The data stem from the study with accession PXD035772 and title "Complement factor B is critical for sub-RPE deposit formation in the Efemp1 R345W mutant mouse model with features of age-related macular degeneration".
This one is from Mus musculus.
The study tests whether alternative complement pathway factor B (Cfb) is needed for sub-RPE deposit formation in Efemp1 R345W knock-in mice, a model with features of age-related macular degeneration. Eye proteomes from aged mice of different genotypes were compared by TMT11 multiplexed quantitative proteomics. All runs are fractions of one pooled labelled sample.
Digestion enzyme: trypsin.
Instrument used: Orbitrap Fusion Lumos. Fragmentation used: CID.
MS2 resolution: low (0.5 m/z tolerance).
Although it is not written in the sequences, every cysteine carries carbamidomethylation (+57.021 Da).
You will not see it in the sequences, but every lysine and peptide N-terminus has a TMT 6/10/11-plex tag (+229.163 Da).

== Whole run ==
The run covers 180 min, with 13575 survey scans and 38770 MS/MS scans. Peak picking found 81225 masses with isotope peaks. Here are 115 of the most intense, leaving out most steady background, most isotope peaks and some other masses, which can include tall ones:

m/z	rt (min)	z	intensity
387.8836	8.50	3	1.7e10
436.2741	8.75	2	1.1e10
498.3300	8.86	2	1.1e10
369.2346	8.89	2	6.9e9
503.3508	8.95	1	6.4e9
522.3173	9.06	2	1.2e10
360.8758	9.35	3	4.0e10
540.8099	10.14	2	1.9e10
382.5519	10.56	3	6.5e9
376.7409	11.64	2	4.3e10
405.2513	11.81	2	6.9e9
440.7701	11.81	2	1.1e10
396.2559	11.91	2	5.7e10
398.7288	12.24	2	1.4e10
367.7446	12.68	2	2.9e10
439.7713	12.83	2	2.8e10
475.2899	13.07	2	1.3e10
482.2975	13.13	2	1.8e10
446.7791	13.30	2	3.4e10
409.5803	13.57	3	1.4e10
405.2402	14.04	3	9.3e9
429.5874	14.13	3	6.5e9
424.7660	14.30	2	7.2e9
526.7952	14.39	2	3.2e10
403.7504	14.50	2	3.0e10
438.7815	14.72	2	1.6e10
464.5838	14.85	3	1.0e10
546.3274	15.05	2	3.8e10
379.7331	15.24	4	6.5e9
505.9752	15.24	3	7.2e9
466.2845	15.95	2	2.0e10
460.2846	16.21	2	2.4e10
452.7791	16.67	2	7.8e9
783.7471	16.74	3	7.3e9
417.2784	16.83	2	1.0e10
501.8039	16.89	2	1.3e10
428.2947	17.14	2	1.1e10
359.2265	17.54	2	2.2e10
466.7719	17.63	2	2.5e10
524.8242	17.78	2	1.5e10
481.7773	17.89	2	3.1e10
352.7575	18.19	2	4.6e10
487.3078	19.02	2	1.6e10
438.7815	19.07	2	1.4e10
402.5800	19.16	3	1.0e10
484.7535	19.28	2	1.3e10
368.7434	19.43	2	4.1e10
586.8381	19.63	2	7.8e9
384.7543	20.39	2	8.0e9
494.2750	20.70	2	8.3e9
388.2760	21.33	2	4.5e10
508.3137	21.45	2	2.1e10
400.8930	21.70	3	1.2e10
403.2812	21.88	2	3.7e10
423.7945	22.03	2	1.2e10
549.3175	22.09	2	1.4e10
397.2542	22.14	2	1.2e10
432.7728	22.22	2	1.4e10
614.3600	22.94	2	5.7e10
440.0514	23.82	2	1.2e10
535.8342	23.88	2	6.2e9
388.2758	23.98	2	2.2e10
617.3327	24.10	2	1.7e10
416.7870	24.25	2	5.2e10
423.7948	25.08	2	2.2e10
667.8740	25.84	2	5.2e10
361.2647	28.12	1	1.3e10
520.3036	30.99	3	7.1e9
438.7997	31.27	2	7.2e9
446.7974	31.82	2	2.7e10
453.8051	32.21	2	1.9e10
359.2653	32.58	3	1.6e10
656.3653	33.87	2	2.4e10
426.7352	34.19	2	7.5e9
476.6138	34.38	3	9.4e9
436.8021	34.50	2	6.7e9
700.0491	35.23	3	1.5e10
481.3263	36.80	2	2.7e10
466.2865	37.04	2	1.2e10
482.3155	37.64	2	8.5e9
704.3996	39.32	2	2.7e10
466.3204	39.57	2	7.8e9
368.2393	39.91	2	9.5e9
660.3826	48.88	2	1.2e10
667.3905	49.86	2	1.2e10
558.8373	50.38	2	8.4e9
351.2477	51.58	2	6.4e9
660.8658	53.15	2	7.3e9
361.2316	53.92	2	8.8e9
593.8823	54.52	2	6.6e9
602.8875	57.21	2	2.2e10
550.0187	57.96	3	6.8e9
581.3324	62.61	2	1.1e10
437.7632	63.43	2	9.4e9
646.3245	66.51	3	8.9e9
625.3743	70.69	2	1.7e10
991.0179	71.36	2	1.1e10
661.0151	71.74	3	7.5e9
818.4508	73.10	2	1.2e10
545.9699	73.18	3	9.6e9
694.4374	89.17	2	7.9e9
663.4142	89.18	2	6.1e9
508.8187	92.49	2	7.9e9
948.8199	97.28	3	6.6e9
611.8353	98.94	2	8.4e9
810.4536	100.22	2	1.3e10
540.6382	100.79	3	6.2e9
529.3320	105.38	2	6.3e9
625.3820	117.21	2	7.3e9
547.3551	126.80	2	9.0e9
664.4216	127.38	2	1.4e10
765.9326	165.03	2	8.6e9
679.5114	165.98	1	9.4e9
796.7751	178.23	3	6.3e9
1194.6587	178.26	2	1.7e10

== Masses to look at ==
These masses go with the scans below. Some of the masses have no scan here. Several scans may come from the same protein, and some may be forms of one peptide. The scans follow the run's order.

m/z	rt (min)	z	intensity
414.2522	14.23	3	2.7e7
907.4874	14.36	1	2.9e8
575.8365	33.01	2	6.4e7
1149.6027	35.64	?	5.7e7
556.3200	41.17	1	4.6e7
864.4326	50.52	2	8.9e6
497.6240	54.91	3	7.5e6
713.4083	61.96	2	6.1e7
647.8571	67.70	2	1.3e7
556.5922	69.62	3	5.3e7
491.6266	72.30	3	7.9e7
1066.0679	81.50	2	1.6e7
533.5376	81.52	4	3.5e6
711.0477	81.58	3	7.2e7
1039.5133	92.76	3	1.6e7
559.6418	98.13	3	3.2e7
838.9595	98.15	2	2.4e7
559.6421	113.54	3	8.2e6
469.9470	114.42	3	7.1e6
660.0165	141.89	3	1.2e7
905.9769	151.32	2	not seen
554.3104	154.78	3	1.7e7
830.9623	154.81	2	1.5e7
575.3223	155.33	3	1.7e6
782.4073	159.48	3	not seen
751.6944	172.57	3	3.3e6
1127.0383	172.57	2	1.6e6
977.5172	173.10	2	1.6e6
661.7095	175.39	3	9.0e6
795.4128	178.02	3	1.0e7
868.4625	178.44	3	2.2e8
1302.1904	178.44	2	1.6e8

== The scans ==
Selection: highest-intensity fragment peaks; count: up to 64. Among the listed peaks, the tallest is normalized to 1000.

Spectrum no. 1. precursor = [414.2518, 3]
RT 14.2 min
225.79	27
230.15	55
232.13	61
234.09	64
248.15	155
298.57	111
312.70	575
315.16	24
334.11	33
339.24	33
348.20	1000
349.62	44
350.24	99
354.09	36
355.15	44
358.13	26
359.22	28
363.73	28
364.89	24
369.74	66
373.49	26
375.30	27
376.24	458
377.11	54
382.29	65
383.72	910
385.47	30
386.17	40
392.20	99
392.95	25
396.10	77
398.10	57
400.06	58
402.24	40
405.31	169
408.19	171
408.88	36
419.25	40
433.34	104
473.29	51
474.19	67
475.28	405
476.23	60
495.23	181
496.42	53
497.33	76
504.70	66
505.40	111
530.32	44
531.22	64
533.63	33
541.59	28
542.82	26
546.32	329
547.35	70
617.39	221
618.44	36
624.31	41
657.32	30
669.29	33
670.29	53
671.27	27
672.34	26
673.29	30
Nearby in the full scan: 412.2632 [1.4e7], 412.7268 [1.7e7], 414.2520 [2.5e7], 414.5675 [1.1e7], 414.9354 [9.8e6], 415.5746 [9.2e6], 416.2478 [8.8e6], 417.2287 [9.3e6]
Ion assignments:
248.15 → b(2)++
312.70 → b(3)++
348.20 → b(4)++
376.24 → y(1)+
377.11 → y(1)+ 13C
383.72 → b(5)++
408.19 → prec-H2O+++
433.34 → b(6)++ or y(6)-H2O++
475.28 → y(2)+
476.23 → y(2)+ 13C
495.23 → b(2)+
496.42 → b(2)+ 13C
546.32 → y(3)+
547.35 → y(3)+ 13C
617.39 → y(4)+
618.44 → y(4)+ 13C
624.31 → b(3)+
Top hit: QHEAAVK (0.99)

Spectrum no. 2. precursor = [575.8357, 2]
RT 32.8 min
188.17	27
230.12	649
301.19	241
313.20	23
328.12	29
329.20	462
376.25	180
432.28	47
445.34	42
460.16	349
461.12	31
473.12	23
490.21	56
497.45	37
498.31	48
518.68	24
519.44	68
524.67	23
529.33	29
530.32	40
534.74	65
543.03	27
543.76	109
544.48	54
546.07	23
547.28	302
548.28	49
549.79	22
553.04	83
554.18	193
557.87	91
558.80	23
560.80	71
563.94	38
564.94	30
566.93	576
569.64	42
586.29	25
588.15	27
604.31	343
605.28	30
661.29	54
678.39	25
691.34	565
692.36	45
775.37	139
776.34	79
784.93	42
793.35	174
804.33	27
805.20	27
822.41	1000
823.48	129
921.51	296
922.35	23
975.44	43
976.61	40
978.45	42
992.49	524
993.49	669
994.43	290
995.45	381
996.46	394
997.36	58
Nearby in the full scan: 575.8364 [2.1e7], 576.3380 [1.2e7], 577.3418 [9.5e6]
Ion assignments:
301.19 → a(1)+
329.20 → b(1)+
376.25 → y(1)+
432.28 → a(2)+
460.16 → b(2)+
461.12 → b(2)+ 13C
490.21 → y(2)+
530.32 → y(3)-NH3+
547.28 → y(3)+ or b(3)+
566.93 → prec-H2O++
604.31 → y(4)+
605.28 → y(4)+ 13C
661.29 → b(5)+
691.34 → y(5)+
692.36 → y(5)+ 13C
775.37 → b(6)+
776.34 → b(6)+ 13C
804.33 → y(6)-H2O+
822.41 → y(6)+
823.48 → y(6)+ 13C
Top hit: VMSGGNK (0.99)

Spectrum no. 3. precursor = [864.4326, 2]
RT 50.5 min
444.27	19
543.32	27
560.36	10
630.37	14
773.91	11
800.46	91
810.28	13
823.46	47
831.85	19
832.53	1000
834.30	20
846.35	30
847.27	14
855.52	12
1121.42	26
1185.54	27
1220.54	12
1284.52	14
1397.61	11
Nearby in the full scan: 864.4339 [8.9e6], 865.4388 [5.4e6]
Ion assignments:
444.27 → b(2)+
543.32 → b(3)+
630.37 → b(4)+
823.46 → y(8)+
834.30 → b(6)+
1185.54 → y(12)+
Top hit: TLVSGM[+15.9949]ASSACAATR (0.90)

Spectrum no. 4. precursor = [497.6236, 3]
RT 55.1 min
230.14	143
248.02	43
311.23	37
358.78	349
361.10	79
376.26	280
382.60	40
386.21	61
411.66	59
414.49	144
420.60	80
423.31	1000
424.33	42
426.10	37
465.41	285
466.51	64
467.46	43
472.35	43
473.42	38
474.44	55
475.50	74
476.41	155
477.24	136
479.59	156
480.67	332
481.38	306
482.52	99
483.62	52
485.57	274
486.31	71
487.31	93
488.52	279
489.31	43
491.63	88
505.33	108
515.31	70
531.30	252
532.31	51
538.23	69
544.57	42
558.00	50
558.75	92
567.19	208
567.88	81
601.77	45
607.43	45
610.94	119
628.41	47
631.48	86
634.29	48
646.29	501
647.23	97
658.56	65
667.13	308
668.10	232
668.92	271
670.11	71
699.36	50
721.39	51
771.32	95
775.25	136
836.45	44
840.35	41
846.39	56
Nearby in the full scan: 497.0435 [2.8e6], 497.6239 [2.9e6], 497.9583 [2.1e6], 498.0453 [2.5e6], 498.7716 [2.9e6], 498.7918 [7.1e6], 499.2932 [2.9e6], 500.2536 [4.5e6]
Ion assignments:
358.78 → y(4)++
376.26 → y(1)+
423.31 → y(5)++
480.67 → y(6)++ or b(7)++
491.63 → prec-H2O+++
531.30 → b(3)+
558.75 → b(8)++
646.29 → b(4)+
647.23 → b(4)+ 13C
775.25 → b(5)+
846.39 → b(6)+
Top hit: SVDDEALRK (0.99)

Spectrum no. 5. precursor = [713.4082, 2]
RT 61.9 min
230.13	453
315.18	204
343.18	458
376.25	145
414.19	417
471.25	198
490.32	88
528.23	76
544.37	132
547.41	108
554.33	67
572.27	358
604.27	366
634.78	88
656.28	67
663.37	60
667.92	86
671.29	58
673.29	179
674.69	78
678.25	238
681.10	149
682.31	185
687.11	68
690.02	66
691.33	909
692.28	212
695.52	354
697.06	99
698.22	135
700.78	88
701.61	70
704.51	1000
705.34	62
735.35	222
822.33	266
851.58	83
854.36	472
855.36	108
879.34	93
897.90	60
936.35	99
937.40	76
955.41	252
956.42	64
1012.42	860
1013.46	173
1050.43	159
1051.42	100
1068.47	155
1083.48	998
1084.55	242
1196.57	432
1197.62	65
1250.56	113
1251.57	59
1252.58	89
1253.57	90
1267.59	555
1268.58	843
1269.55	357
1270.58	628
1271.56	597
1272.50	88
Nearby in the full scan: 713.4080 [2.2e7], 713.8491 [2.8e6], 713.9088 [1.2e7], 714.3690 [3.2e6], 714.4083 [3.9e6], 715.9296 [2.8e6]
Ion assignments:
315.18 → a(1)+
343.18 → b(1)+
376.25 → y(1)+
414.19 → b(2)+
471.25 → b(3)+
490.32 → y(2)+
544.37 → a(4)+
547.41 → y(3)+
554.33 → b(4)-H2O+
572.27 → b(4)+
604.27 → y(4)+
673.29 → y(5)-H2O+
691.33 → y(5)+
692.28 → y(5)+ 13C
704.51 → prec-H2O++
735.35 → b(5)+
822.33 → b(6)+
854.36 → y(6)+
855.36 → y(6)+ 13C
879.34 → b(7)+
936.35 → b(8)+
955.41 → y(7)+
956.42 → y(7)+ 13C
1012.42 → y(8)+
1013.46 → y(8)+ 13C
1050.43 → b(9)+
1051.42 → b(9)+ 13C
1083.48 → y(9)+
1084.55 → y(9)+ 13C
Top hit: LAGTYSGGNK (0.99)

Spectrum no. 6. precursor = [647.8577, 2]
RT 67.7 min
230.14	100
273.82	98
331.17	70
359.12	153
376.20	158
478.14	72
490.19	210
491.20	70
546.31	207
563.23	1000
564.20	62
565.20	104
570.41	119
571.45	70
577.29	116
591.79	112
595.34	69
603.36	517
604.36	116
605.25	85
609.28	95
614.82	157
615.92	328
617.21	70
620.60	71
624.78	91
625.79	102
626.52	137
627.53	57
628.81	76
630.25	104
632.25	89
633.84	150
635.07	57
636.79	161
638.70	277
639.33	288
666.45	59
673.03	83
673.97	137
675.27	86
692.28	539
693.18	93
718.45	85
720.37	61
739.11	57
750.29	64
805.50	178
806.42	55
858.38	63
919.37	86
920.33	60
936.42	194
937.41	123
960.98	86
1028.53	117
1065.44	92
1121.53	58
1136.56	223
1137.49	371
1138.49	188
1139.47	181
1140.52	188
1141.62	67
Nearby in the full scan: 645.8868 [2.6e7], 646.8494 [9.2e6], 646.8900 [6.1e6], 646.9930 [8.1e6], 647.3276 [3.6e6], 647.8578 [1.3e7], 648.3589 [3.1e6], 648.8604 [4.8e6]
Ion assignments:
331.17 → a(1)+
359.12 → b(1)+
376.20 → y(1)+
490.19 → b(2)+ or y(2)+
577.29 → b(3)+
603.36 → y(3)+
604.36 → y(3)+ 13C
638.70 → prec-H2O++
692.28 → b(4)+
693.18 → b(4)+ 13C
718.45 → y(4)+
805.50 → y(5)+
806.42 → y(5)+ 13C
919.37 → b(6)+
920.33 → b(6)+ 13C
936.42 → y(6)+
937.41 → y(6)+ 13C
Top hit: EMSDLNK (0.99)

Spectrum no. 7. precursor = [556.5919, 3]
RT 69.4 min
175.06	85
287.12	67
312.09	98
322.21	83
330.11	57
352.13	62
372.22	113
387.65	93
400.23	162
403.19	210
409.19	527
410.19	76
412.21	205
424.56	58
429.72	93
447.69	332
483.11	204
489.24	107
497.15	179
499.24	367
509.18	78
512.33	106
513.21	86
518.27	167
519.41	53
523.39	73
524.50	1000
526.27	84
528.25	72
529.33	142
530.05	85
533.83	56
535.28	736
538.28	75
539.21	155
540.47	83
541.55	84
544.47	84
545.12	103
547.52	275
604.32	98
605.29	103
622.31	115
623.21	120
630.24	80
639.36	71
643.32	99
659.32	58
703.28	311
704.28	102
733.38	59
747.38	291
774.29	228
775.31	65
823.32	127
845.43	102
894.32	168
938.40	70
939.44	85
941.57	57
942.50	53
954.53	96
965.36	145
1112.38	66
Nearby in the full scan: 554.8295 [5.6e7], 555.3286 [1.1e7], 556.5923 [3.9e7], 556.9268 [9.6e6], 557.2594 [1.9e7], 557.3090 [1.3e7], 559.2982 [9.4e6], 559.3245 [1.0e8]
Ion assignments:
175.06 → y(1)+
312.09 → y(2)+
352.13 → y(5)++
387.65 → y(6)++
409.19 → y(3)+
410.19 → y(3)+ 13C
447.69 → b(5)++
483.11 → b(6)++
518.27 → b(2)+
519.41 → b(2)+ 13C
538.28 → y(4)-H2O+
539.21 → y(4)-NH3+
605.29 → b(3)+
630.24 → b(8)++
703.28 → y(5)+
704.28 → y(5)+ 13C
747.38 → b(10)++
774.29 → y(6)+
775.31 → y(6)+ 13C
823.32 → b(4)+
845.43 → y(7)+
894.32 → b(5)+
965.36 → b(6)+
1112.38 → b(7)+
Top hit: CQSW[+31.9898]AAM[+15.9949]FPHR (0.90)

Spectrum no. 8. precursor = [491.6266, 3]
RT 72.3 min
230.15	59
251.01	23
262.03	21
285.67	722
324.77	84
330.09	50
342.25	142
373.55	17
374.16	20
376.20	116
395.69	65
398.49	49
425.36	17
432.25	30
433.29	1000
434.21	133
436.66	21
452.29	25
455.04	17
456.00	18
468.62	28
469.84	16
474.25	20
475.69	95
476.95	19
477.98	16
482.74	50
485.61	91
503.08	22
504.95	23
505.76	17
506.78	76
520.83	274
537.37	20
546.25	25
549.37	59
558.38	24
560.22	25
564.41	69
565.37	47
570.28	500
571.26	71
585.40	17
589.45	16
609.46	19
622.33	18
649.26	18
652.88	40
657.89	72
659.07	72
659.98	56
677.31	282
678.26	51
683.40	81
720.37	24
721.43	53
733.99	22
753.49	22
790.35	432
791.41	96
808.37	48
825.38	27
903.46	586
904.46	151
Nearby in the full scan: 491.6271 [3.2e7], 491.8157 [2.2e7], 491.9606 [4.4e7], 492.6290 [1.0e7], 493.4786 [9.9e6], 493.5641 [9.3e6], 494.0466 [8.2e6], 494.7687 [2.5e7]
Ion assignments:
285.67 → y(3)++
342.25 → y(4)++
376.20 → y(1)+
395.69 → b(5)++
433.29 → y(2)+
434.21 → y(2)+ 13C
452.29 → b(6)++
485.61 → prec-H2O+++
520.83 → b(7)++
546.25 → b(3)-H2O+
549.37 → b(8)++
570.28 → y(3)+
571.26 → y(3)+ 13C
677.31 → b(4)+
678.26 → b(4)+ 13C
683.40 → y(4)+
790.35 → b(5)+
791.41 → b(5)+ 13C
903.46 → b(6)+
904.46 → b(6)+ 13C
Top hit: CSSILLHGK (0.99)

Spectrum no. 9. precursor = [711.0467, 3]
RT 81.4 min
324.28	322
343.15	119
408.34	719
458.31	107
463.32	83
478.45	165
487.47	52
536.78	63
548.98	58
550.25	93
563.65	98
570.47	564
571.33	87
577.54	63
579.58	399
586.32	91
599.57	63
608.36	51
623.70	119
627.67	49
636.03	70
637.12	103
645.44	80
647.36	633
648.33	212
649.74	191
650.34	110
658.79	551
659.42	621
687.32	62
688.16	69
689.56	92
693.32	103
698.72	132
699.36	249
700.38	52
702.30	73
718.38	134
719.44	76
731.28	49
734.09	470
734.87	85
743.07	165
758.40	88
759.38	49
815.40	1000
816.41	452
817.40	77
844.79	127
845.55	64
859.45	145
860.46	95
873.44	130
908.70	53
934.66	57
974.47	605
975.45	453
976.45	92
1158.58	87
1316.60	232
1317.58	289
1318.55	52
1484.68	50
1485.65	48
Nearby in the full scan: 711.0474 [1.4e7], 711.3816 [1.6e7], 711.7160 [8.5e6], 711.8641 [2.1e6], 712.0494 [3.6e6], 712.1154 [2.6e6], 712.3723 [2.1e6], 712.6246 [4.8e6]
Ion assignments:
324.28 → y(4)++
408.34 → y(6)++
458.31 → b(2)+
463.32 → y(2)+
478.45 → y(8)-H2O++
487.47 → y(8)++
550.25 → y(3)+
579.58 → y(10)++ or b(9)++
586.32 → b(3)+
608.36 → b(10)++
637.12 → y(11)++
647.36 → y(4)+
648.33 → y(4)+ 13C
649.74 → b(11)-H2O++
658.79 → b(11)++
718.38 → y(5)+
719.44 → y(5)+ 13C
734.09 → b(13)-H2O++
743.07 → b(13)++
758.40 → b(5)+
759.38 → b(5)+ 13C
815.40 → y(6)+
816.41 → y(6)+ 13C
859.45 → b(6)+
860.46 → b(6)+ 13C
974.47 → b(7)+
975.45 → b(7)+ 13C
1158.58 → b(9)+
1316.60 → b(11)+
1484.68 → b(13)+
1485.65 → b(13)+ 13C
Top hit: DLQTATDPSGTPAPSSK (0.99)

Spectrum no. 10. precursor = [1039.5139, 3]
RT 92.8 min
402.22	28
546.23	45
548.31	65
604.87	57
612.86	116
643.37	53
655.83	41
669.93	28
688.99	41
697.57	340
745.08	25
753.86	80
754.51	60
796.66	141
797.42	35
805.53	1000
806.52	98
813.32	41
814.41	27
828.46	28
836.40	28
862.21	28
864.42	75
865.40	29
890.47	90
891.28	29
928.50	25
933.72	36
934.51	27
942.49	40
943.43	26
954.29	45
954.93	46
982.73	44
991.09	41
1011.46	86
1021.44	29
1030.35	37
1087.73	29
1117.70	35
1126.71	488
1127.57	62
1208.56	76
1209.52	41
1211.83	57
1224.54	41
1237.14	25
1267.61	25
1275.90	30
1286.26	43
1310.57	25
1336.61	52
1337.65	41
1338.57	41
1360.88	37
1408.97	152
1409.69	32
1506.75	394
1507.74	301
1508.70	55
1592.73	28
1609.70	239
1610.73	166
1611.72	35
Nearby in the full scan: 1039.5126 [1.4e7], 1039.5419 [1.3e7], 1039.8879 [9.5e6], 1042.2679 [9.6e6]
Ion assignments: -
Top hit: no peptide assigned

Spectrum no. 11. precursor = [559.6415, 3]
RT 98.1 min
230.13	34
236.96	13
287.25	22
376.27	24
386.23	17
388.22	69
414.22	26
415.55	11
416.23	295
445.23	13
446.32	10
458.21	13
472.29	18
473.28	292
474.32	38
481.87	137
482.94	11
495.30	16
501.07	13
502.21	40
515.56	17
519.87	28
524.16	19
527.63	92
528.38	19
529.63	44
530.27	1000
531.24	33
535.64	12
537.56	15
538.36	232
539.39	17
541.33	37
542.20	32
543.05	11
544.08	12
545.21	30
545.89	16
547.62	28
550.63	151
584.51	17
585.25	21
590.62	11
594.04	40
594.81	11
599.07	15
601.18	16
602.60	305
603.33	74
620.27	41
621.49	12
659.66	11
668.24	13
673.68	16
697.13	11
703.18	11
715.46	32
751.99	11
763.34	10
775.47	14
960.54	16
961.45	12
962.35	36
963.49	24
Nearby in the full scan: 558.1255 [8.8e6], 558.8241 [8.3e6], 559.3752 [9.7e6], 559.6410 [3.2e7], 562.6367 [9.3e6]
Ion assignments:
287.25 → b(1)+
376.27 → y(1)+
416.23 → b(6)++
473.28 → y(2)+ or b(3)+
481.87 → b(7)++
538.36 → b(8)++
585.25 → y(3)-NH3+
602.60 → y(8)++ or b(9)++
620.27 → b(4)+
715.46 → y(4)+
962.35 → b(7)+
963.49 → b(7)+ 13C
Top hit: GVSM[+15.9949]PNMLEPK (0.99)

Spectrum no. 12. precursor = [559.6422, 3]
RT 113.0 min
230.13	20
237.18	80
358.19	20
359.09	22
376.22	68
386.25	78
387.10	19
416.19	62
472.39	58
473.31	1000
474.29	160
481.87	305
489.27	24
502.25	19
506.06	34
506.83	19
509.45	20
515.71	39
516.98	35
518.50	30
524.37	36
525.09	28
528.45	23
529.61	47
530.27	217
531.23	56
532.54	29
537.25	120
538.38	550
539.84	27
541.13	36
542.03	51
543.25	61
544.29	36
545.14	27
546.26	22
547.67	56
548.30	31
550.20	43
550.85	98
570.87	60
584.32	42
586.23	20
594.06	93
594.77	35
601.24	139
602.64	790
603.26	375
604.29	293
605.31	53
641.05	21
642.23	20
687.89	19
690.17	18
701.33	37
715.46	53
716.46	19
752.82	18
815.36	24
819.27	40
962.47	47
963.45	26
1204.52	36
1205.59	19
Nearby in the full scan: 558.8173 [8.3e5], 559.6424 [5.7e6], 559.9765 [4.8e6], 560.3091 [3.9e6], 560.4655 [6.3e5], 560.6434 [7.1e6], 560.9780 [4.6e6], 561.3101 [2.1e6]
The same precursor as scan 11, but 15 min later. A modification may sit on another residue here, which would move the fragments between the two sites. Recurring here: that scan's b(7)+, b(7)++, b(8)++, y(1)+ and y(4)+.
Ion assignments:
237.18 → y(2)++ or b(3)++
376.22 → y(1)+
386.25 → b(2)+
387.10 → b(2)+ 13C
473.31 → y(2)+ or b(3)+
481.87 → b(7)++
537.25 → y(7)++
538.38 → b(8)++
584.32 → y(3)-H2O+
594.06 → y(8)-H2O++ or b(9)-H2O++
602.64 → y(8)++ or b(9)++
701.33 → b(5)+
715.46 → y(4)+
716.46 → y(4)+ 13C
815.36 → b(6)+
962.47 → b(7)+
963.45 → b(7)+ 13C
Top hit: GVSMPNM[+15.9949]LEPK (0.99)

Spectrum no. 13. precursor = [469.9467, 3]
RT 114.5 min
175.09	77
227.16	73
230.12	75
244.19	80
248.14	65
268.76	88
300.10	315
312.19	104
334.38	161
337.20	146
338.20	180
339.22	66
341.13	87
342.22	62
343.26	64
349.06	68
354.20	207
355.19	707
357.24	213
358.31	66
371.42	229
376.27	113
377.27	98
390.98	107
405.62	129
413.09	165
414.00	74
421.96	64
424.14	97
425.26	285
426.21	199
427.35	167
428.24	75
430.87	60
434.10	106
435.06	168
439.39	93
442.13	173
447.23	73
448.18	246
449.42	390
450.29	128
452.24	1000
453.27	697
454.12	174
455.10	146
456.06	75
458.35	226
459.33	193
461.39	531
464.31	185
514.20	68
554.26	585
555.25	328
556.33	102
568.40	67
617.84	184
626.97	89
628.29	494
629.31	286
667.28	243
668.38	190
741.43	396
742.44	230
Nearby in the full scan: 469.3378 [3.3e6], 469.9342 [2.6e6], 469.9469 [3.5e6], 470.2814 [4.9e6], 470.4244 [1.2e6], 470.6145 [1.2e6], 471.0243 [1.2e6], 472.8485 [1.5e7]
Ion assignments:
175.09 → y(1)+
312.19 → y(2)+
334.38 → y(5)++
343.26 → b(1)+
371.42 → b(6)++
390.98 → y(6)++
425.26 → y(3)+
448.18 → y(7)++
514.20 → b(4)+
554.26 → y(4)+
617.84 → b(10)++
628.29 → b(5)+
667.28 → y(5)+
741.43 → b(6)+
742.44 → b(6)+ 13C
Top hit: LGGGNLLELHR (0.99)

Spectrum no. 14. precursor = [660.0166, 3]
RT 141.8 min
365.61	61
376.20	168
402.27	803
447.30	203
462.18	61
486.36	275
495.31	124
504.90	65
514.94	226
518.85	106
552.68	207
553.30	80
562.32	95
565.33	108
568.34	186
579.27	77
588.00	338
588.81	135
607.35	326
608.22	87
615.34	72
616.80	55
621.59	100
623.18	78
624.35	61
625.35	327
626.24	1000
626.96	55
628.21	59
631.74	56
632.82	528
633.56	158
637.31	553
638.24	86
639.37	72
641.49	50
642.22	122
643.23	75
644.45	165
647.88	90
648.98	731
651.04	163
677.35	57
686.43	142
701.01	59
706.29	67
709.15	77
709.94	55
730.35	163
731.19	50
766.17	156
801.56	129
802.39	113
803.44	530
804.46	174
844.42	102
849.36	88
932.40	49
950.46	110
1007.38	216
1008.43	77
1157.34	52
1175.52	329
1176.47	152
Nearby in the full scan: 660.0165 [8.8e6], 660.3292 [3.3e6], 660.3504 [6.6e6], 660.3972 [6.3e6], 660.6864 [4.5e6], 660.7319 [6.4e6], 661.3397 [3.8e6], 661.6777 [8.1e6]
Ion assignments:
376.20 → y(1)+
402.27 → y(5)++
447.30 → y(2)+
486.36 → y(7)++
495.31 → b(7)-H2O++
514.94 → y(8)++
552.68 → b(8)++
565.33 → y(9)++
579.27 → b(9)-H2O++
588.00 → b(9)++
607.35 → y(3)+
608.22 → y(3)+ 13C
637.31 → b(10)++
677.35 → b(11)-H2O++
686.43 → b(11)++
706.29 → y(4)+
801.56 → y(13)-H2O++ or b(13)++
803.44 → y(5)+
804.46 → y(5)+ 13C
849.36 → b(5)+
932.40 → b(6)-H2O+
950.46 → b(6)+
1007.38 → b(7)+
1008.43 → b(7)+ 13C
1175.52 → b(9)+
1176.47 → b(9)+ 13C
Top hit: EDIDFTGPAPVCAK (0.99)

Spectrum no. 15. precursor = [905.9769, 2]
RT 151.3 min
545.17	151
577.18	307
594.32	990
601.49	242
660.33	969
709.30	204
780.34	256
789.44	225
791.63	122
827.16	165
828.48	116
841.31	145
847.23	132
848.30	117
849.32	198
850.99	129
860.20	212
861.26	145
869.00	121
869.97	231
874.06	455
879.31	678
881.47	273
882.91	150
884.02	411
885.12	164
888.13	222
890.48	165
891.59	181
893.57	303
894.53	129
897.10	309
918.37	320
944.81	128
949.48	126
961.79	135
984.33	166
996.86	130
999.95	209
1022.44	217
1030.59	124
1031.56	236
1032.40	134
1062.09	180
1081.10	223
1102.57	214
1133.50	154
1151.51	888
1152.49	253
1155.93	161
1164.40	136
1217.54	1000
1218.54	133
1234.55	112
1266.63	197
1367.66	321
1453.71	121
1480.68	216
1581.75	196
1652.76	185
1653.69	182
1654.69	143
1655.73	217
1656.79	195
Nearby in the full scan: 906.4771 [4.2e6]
Ion assignments:
545.17 → b(3)+
594.32 → y(2)+
660.33 → b(4)+
709.30 → y(3)+
780.34 → y(4)+
789.44 → b(5)+
893.57 → y(5)+
894.53 → y(5)+ 13C
897.10 → prec-H2O++
918.37 → b(6)+
1022.44 → y(6)+
1031.56 → b(7)+
1032.40 → b(7)+ 13C
1102.57 → b(8)+
1133.50 → y(7)-H2O+
1151.51 → y(7)+
1152.49 → y(7)+ 13C
1217.54 → b(9)+
1218.54 → b(9)+ 13C
1266.63 → y(8)+
1367.66 → y(9)+
1480.68 → y(10)+
Top hit: TLTDEELADW[+31.9898]K (0.90)

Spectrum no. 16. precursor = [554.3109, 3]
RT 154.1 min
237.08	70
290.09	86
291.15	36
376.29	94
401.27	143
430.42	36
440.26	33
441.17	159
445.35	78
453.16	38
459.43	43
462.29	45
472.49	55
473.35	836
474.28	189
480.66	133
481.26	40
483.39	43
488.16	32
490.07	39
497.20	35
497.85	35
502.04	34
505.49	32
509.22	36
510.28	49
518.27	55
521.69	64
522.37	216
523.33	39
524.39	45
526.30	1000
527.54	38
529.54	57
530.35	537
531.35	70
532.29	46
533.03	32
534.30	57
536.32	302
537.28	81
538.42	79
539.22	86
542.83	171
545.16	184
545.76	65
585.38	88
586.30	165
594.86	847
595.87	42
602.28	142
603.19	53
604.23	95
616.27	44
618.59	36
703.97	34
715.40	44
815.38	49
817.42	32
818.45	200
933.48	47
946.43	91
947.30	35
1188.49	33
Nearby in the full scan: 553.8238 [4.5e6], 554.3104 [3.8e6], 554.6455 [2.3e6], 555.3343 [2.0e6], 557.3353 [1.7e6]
Against scan 11, the neutral mass is about 15.99 Da lighter. The peaks in common include that scan's y(1)+ and y(4)+. Shifted by that mass, divided by the ion's charge: scan 11's b(4)+ to 604.23, b(7)+ to 946.43, b(8)++ to 530.35.
Ion assignments:
376.29 → y(1)+
445.35 → a(3)+
473.35 → y(2)+ or b(3)+
480.66 → y(6)++
529.54 → y(7)++
530.35 → b(8)++
585.38 → y(3)-NH3+
594.86 → y(8)++ or b(9)++
602.28 → y(3)+
603.19 → y(3)+ 13C
604.23 → b(4)+
715.40 → y(4)+
815.38 → b(6)+
946.43 → b(7)+
947.30 → b(7)+ 13C
Top hit: GVSMPNMLEPK (0.99)

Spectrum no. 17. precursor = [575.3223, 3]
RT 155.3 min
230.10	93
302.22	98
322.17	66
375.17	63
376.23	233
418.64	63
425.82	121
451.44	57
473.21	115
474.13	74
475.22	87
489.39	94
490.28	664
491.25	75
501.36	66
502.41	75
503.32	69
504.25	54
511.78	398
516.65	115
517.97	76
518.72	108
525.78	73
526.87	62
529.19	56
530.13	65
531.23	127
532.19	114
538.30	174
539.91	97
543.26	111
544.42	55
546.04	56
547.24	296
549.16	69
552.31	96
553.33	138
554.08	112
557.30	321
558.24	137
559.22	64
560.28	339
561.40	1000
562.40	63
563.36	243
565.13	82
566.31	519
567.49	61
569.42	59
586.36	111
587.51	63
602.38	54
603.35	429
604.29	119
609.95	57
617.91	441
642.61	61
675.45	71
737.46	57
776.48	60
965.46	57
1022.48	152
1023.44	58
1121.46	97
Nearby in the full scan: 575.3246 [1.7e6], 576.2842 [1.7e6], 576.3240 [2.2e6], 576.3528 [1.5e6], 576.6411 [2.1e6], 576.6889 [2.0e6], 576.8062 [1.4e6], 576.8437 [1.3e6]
Ion assignments:
302.22 → y(3)++
376.23 → y(1)+
425.82 → b(5)++
473.21 → y(2)-NH3+
489.39 → b(2)+
490.28 → y(2)+
491.25 → y(2)+ 13C
511.78 → b(7)++
552.31 → b(8)-H2O++
561.40 → b(8)++
569.42 → prec-H2O+++
586.36 → y(3)-NH3+
603.35 → y(3)+
604.29 → y(3)+ 13C
617.91 → b(9)++
737.46 → b(4)+
965.46 → b(6)+
1022.48 → b(7)+
1023.44 → b(7)+ 13C
1121.46 → b(8)+
Top hit: VCM[+15.9949]TLDGVLNK (0.99)

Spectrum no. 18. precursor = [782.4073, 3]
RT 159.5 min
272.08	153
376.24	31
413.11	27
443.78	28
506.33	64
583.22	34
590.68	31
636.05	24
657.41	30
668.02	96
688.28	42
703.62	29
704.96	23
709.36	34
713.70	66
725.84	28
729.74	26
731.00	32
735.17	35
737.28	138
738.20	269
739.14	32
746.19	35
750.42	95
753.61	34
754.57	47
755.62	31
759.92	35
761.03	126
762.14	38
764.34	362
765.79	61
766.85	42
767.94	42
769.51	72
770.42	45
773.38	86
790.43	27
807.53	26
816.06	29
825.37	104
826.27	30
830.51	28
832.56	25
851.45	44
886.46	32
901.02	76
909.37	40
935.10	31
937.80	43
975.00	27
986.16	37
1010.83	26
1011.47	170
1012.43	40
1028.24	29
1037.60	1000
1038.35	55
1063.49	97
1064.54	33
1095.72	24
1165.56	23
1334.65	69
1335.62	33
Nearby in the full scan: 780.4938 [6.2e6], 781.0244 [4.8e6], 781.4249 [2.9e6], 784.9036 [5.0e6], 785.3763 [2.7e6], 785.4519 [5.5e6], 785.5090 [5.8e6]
Ion assignments:
272.08 → y(2)+
583.22 → b(8)++
590.68 → y(12)++
668.02 → y(14)++
688.28 → b(4)+
761.03 → y(15)++
816.06 → b(13)++
825.37 → b(5)+
826.27 → b(5)+ 13C
851.45 → b(14)++
901.02 → b(15)++
1011.47 → b(6)+
1012.43 → b(6)+ 13C
1037.60 → b(18)++
1165.56 → b(8)+
1334.65 → y(14)+
1335.62 → y(14)+ 13C
Top hit: IETDHWPGPPSLAAVGTDPR (0.99)

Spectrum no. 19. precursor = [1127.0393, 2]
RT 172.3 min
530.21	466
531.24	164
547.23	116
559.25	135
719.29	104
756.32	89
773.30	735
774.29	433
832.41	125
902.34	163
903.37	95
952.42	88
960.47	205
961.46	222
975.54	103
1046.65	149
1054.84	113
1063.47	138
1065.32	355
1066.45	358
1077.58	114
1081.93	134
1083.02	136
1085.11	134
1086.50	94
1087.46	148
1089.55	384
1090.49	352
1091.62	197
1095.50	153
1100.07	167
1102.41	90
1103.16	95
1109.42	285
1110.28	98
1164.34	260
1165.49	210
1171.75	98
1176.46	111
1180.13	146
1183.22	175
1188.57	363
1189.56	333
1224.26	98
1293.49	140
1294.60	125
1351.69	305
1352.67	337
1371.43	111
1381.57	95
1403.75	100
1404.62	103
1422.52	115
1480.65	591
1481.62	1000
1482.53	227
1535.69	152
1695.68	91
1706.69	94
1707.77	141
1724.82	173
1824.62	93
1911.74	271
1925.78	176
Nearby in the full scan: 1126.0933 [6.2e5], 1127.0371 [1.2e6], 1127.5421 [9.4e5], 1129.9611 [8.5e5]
Ion assignments:
530.21 → y(4)-NH3+
547.23 → y(4)+
559.25 → b(3)+
719.29 → b(4)+
756.32 → y(6)-NH3+
773.30 → y(6)+
774.29 → y(6)+ 13C
832.41 → b(5)+
902.34 → y(7)+
903.37 → y(7)+ 13C
960.47 → b(6)+
1065.32 → y(8)+
1089.55 → b(7)+
1164.34 → y(9)+
1165.49 → y(9)+ 13C
1188.57 → b(8)+
1189.56 → b(8)+ 13C
1293.49 → y(10)+
1294.60 → y(10)+ 13C
1351.69 → b(9)+
1480.65 → b(10)+
1706.69 → b(12)+
Top hit: LSECLQEVYEPEW[+31.9898]PGR (0.85)

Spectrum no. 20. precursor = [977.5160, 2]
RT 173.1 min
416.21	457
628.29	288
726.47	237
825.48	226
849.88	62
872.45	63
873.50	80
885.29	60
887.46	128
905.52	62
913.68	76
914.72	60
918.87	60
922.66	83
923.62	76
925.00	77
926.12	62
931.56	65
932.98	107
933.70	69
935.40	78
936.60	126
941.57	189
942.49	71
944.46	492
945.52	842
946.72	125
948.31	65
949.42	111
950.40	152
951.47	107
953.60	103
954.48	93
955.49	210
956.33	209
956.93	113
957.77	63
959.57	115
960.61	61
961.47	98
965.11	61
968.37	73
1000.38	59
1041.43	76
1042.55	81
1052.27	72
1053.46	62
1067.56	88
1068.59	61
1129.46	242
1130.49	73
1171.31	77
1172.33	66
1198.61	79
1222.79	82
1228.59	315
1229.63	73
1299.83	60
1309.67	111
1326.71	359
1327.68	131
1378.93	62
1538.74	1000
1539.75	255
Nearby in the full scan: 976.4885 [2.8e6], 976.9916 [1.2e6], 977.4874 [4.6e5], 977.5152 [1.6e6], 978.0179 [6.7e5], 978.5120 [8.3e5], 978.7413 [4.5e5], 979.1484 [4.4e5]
Ion assignments:
416.21 → b(2)+
628.29 → b(4)+
726.47 → y(6)+
825.48 → y(7)+
887.46 → b(6)+
936.60 → y(8)-H2O+
954.48 → y(8)+
1000.38 → b(7)+
1067.56 → y(9)+
1068.59 → y(9)+ 13C
1129.46 → b(8)+
1130.49 → b(8)+ 13C
1198.61 → y(10)+
1228.59 → b(9)+
1229.63 → b(9)+ 13C
1309.67 → y(11)-NH3+
1326.71 → y(11)+
1327.68 → y(11)+ 13C
1538.74 → y(13)+
1539.75 → y(13)+ 13C
Top hit: ADPDQMIEVPNNIIR (0.99)

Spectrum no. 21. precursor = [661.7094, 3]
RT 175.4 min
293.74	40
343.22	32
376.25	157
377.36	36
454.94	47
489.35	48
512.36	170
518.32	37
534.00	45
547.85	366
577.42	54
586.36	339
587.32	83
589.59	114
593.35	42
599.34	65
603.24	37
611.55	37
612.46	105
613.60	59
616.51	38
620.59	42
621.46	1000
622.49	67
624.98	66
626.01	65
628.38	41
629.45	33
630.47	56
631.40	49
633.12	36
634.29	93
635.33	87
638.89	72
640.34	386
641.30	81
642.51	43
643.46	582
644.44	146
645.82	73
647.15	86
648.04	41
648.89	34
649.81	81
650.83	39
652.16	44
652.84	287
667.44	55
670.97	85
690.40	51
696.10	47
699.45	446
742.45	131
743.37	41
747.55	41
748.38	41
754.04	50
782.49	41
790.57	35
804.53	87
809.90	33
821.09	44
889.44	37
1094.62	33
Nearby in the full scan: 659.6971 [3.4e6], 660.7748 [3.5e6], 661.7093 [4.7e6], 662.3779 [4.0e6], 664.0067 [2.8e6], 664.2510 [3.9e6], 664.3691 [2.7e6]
Ion assignments:
343.22 → b(1)+
376.25 → y(1)+
377.36 → y(1)+ 13C
489.35 → y(2)+
512.36 → b(6)++
547.85 → b(7)++ or y(12)+++
577.42 → b(3)+
586.36 → y(3)+
587.32 → y(3)+ 13C
612.46 → b(8)-H2O++
621.46 → b(8)++
643.46 → y(4)+
644.44 → y(4)+ 13C
647.15 → y(9)++
670.97 → b(9)++
690.40 → b(4)+
699.45 → b(10)++
742.45 → y(5)+
743.37 → y(5)+ 13C
804.53 → b(12)++
821.09 → y(12)++
889.44 → y(6)+
1094.62 → b(7)+
Top hit: LPHLW[+31.9898]DAM[+15.9949]VGPLK (0.90)

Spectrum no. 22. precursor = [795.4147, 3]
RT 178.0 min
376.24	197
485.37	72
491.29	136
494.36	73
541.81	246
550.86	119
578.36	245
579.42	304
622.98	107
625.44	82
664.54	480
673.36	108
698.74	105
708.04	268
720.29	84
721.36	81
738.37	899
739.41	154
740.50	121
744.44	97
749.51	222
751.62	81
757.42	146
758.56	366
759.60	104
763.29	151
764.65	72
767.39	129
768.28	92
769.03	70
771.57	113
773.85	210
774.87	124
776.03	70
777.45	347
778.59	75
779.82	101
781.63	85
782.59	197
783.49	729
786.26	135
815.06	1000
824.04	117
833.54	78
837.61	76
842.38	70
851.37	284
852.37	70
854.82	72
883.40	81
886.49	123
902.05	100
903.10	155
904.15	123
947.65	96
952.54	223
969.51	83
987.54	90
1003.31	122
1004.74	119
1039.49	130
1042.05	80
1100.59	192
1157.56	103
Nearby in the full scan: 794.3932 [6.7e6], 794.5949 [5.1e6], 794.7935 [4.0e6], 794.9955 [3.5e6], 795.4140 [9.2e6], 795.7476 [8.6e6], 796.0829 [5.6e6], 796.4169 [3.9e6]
Ion assignments:
376.24 → y(1)+
491.29 → y(2)+
494.36 → b(7)++
578.36 → y(3)+
579.42 → b(9)++
622.98 → b(10)++
664.54 → b(11)-H2O++
673.36 → b(11)++
708.04 → b(12)-H2O++
738.37 → y(4)+
757.42 → b(5)+
758.56 → b(13)-H2O++
767.39 → b(13)++
824.04 → b(14)++
833.54 → y(5)-H2O+
851.37 → y(5)+
852.37 → y(5)+ 13C
886.49 → b(6)+
947.65 → b(16)++
952.54 → y(6)+
969.51 → b(7)-H2O+
987.54 → b(7)+
1039.49 → y(7)+
1100.59 → b(8)+
1157.56 → b(9)+
Top hit: N[+0.9840]LEAVETLGSTSTICSDK (0.90)

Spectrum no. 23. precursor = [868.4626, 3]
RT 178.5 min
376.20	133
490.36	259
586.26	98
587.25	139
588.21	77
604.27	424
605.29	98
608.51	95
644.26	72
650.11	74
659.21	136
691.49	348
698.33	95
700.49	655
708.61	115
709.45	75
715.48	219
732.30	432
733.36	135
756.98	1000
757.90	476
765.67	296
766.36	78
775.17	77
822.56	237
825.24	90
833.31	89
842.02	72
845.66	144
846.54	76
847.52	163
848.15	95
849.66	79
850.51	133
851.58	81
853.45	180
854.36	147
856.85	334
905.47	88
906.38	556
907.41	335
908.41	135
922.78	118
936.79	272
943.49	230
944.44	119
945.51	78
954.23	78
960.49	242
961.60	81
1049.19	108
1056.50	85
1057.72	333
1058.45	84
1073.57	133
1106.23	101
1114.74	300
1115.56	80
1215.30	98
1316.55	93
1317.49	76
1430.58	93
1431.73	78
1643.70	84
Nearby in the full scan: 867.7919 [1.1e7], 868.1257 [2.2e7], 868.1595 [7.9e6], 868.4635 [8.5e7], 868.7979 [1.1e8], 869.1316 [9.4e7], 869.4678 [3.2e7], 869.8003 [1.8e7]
Ion assignments:
376.20 → y(1)+
490.36 → y(2)+
586.26 → y(3)-H2O+
587.25 → y(3)-NH3+
604.27 → y(3)+
605.29 → y(3)+ 13C
644.26 → b(3)+
659.21 → b(9)++
700.49 → b(10)-H2O++
732.30 → y(4)+
733.36 → y(4)+ 13C
756.98 → b(11)-H2O++
765.67 → b(11)++
822.56 → b(12)++
845.66 → y(5)+
846.54 → y(5)+ 13C
849.66 → y(13)++
906.38 → b(5)+
907.41 → b(5)+ 13C
922.78 → y(14)++
936.79 → b(14)++
943.49 → y(6)-NH3+
944.44 → y(6)-NH3+ 13C
960.49 → y(6)+
961.60 → y(6)+ 13C
1056.50 → y(7)-NH3+
1057.72 → b(16)++
1073.57 → y(7)+
1114.74 → b(17)++
1316.55 → b(9)+
1317.49 → b(9)+ 13C
1643.70 → b(12)+
Top hit: VPW[+31.9898]DFPPDTTLLDLQNNK (0.85)

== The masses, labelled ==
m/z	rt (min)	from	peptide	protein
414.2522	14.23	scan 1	QHEAAVK	Cep131 (or a close relative)
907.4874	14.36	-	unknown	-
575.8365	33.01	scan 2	VMSGGNK	Abca4
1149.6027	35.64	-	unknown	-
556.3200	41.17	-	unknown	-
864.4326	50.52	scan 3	TLVSGM[+15.9949]ASSACAATR	Plin4
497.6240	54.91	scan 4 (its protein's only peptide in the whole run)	SVDDEALRK	Mtmr9 (rests on one peptide)
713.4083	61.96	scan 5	LAGTYSGGNK	Abca4
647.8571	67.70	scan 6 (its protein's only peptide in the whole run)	EMSDLNK	Naa35 (rests on one peptide)
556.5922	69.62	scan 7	CQSW[+31.9898]AAM[+15.9949]FPHR	Plg
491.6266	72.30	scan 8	CSSILLHGK	Atp1a1
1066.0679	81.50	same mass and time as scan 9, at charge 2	DLQTATDPSGTPAPSSK	Plin4
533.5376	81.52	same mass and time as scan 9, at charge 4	DLQTATDPSGTPAPSSK	Plin4
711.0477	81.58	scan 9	DLQTATDPSGTPAPSSK	Plin4
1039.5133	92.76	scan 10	unknown	-
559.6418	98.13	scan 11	GVSM[+15.9949]PNMLEPK	Ablim1
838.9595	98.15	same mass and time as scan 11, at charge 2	GVSM[+15.9949]PNMLEPK	Ablim1
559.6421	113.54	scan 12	GVSMPNM[+15.9949]LEPK	Ablim1
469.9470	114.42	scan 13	LGGGNLLELHR	Cep131
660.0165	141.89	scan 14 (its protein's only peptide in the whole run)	EDIDFTGPAPVCAK	Lars2 (rests on one peptide)
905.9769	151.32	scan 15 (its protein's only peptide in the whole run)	TLTDEELADW[+31.9898]K	Stat3 (rests on one peptide)
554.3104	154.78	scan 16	GVSMPNMLEPK	Ablim1
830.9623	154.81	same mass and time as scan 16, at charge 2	GVSMPNMLEPK	Ablim1
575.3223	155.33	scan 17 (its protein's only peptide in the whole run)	VCM[+15.9949]TLDGVLNK	Dct (rests on one peptide)
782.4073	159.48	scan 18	IETDHWPGPPSLAAVGTDPR	Ablim1
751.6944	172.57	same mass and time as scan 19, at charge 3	LSECLQEVYEPEW[+31.9898]PGR	Bin1
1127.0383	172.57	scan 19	LSECLQEVYEPEW[+31.9898]PGR	Bin1
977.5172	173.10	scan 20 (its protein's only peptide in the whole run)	ADPDQMIEVPNNIIR	Mndal (rests on one peptide)
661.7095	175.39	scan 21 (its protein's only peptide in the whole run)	LPHLW[+31.9898]DAM[+15.9949]VGPLK	Btaf1 (rests on one peptide)
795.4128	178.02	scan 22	N[+0.9840]LEAVETLGSTSTICSDK	Atp1a1 (or a close relative)
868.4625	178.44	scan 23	VPW[+31.9898]DFPPDTTLLDLQNNK	Dcn
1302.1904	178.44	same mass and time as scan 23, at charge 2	VPW[+31.9898]DFPPDTTLLDLQNNK	Dcn

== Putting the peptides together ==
- Scans 1 and 13: 2 peptides of Centrosomal protein of 131 kDa (Cep131, Q62036). These scans cover residues 302-312 and 1034-1040 of its 1060 residues. 1 of the peptides could also come from a close relative.
- Scans 2 and 5: 2 peptides of Retinal-specific phospholipid-transporting ATPase ABCA4 (Abca4, O35600). These scans cover residues 1927-1933 and 2066-2075 of its 2310 residues.
- Scans 3 and 9: 2 peptides of Perilipin-4 (Plin4, O88492). These scans cover residues 47-63 and 1155-1169 of its 1403 residues.
- Scans 8 and 22: 2 peptides of Sodium/potassium-transporting ATPase subunit alpha-1 (Atp1a1, Q8VDN2). These scans cover residues 360-377 and 518-526 of its 1023 residues. 1 of the peptides could also come from a close relative.
- Scans 11, 12, 16 and 18: 2 peptides of Actin-binding LIM protein 1 (Ablim1, Q8K4G5). These scans cover residues 648-667 and 787-797 of its 861 residues.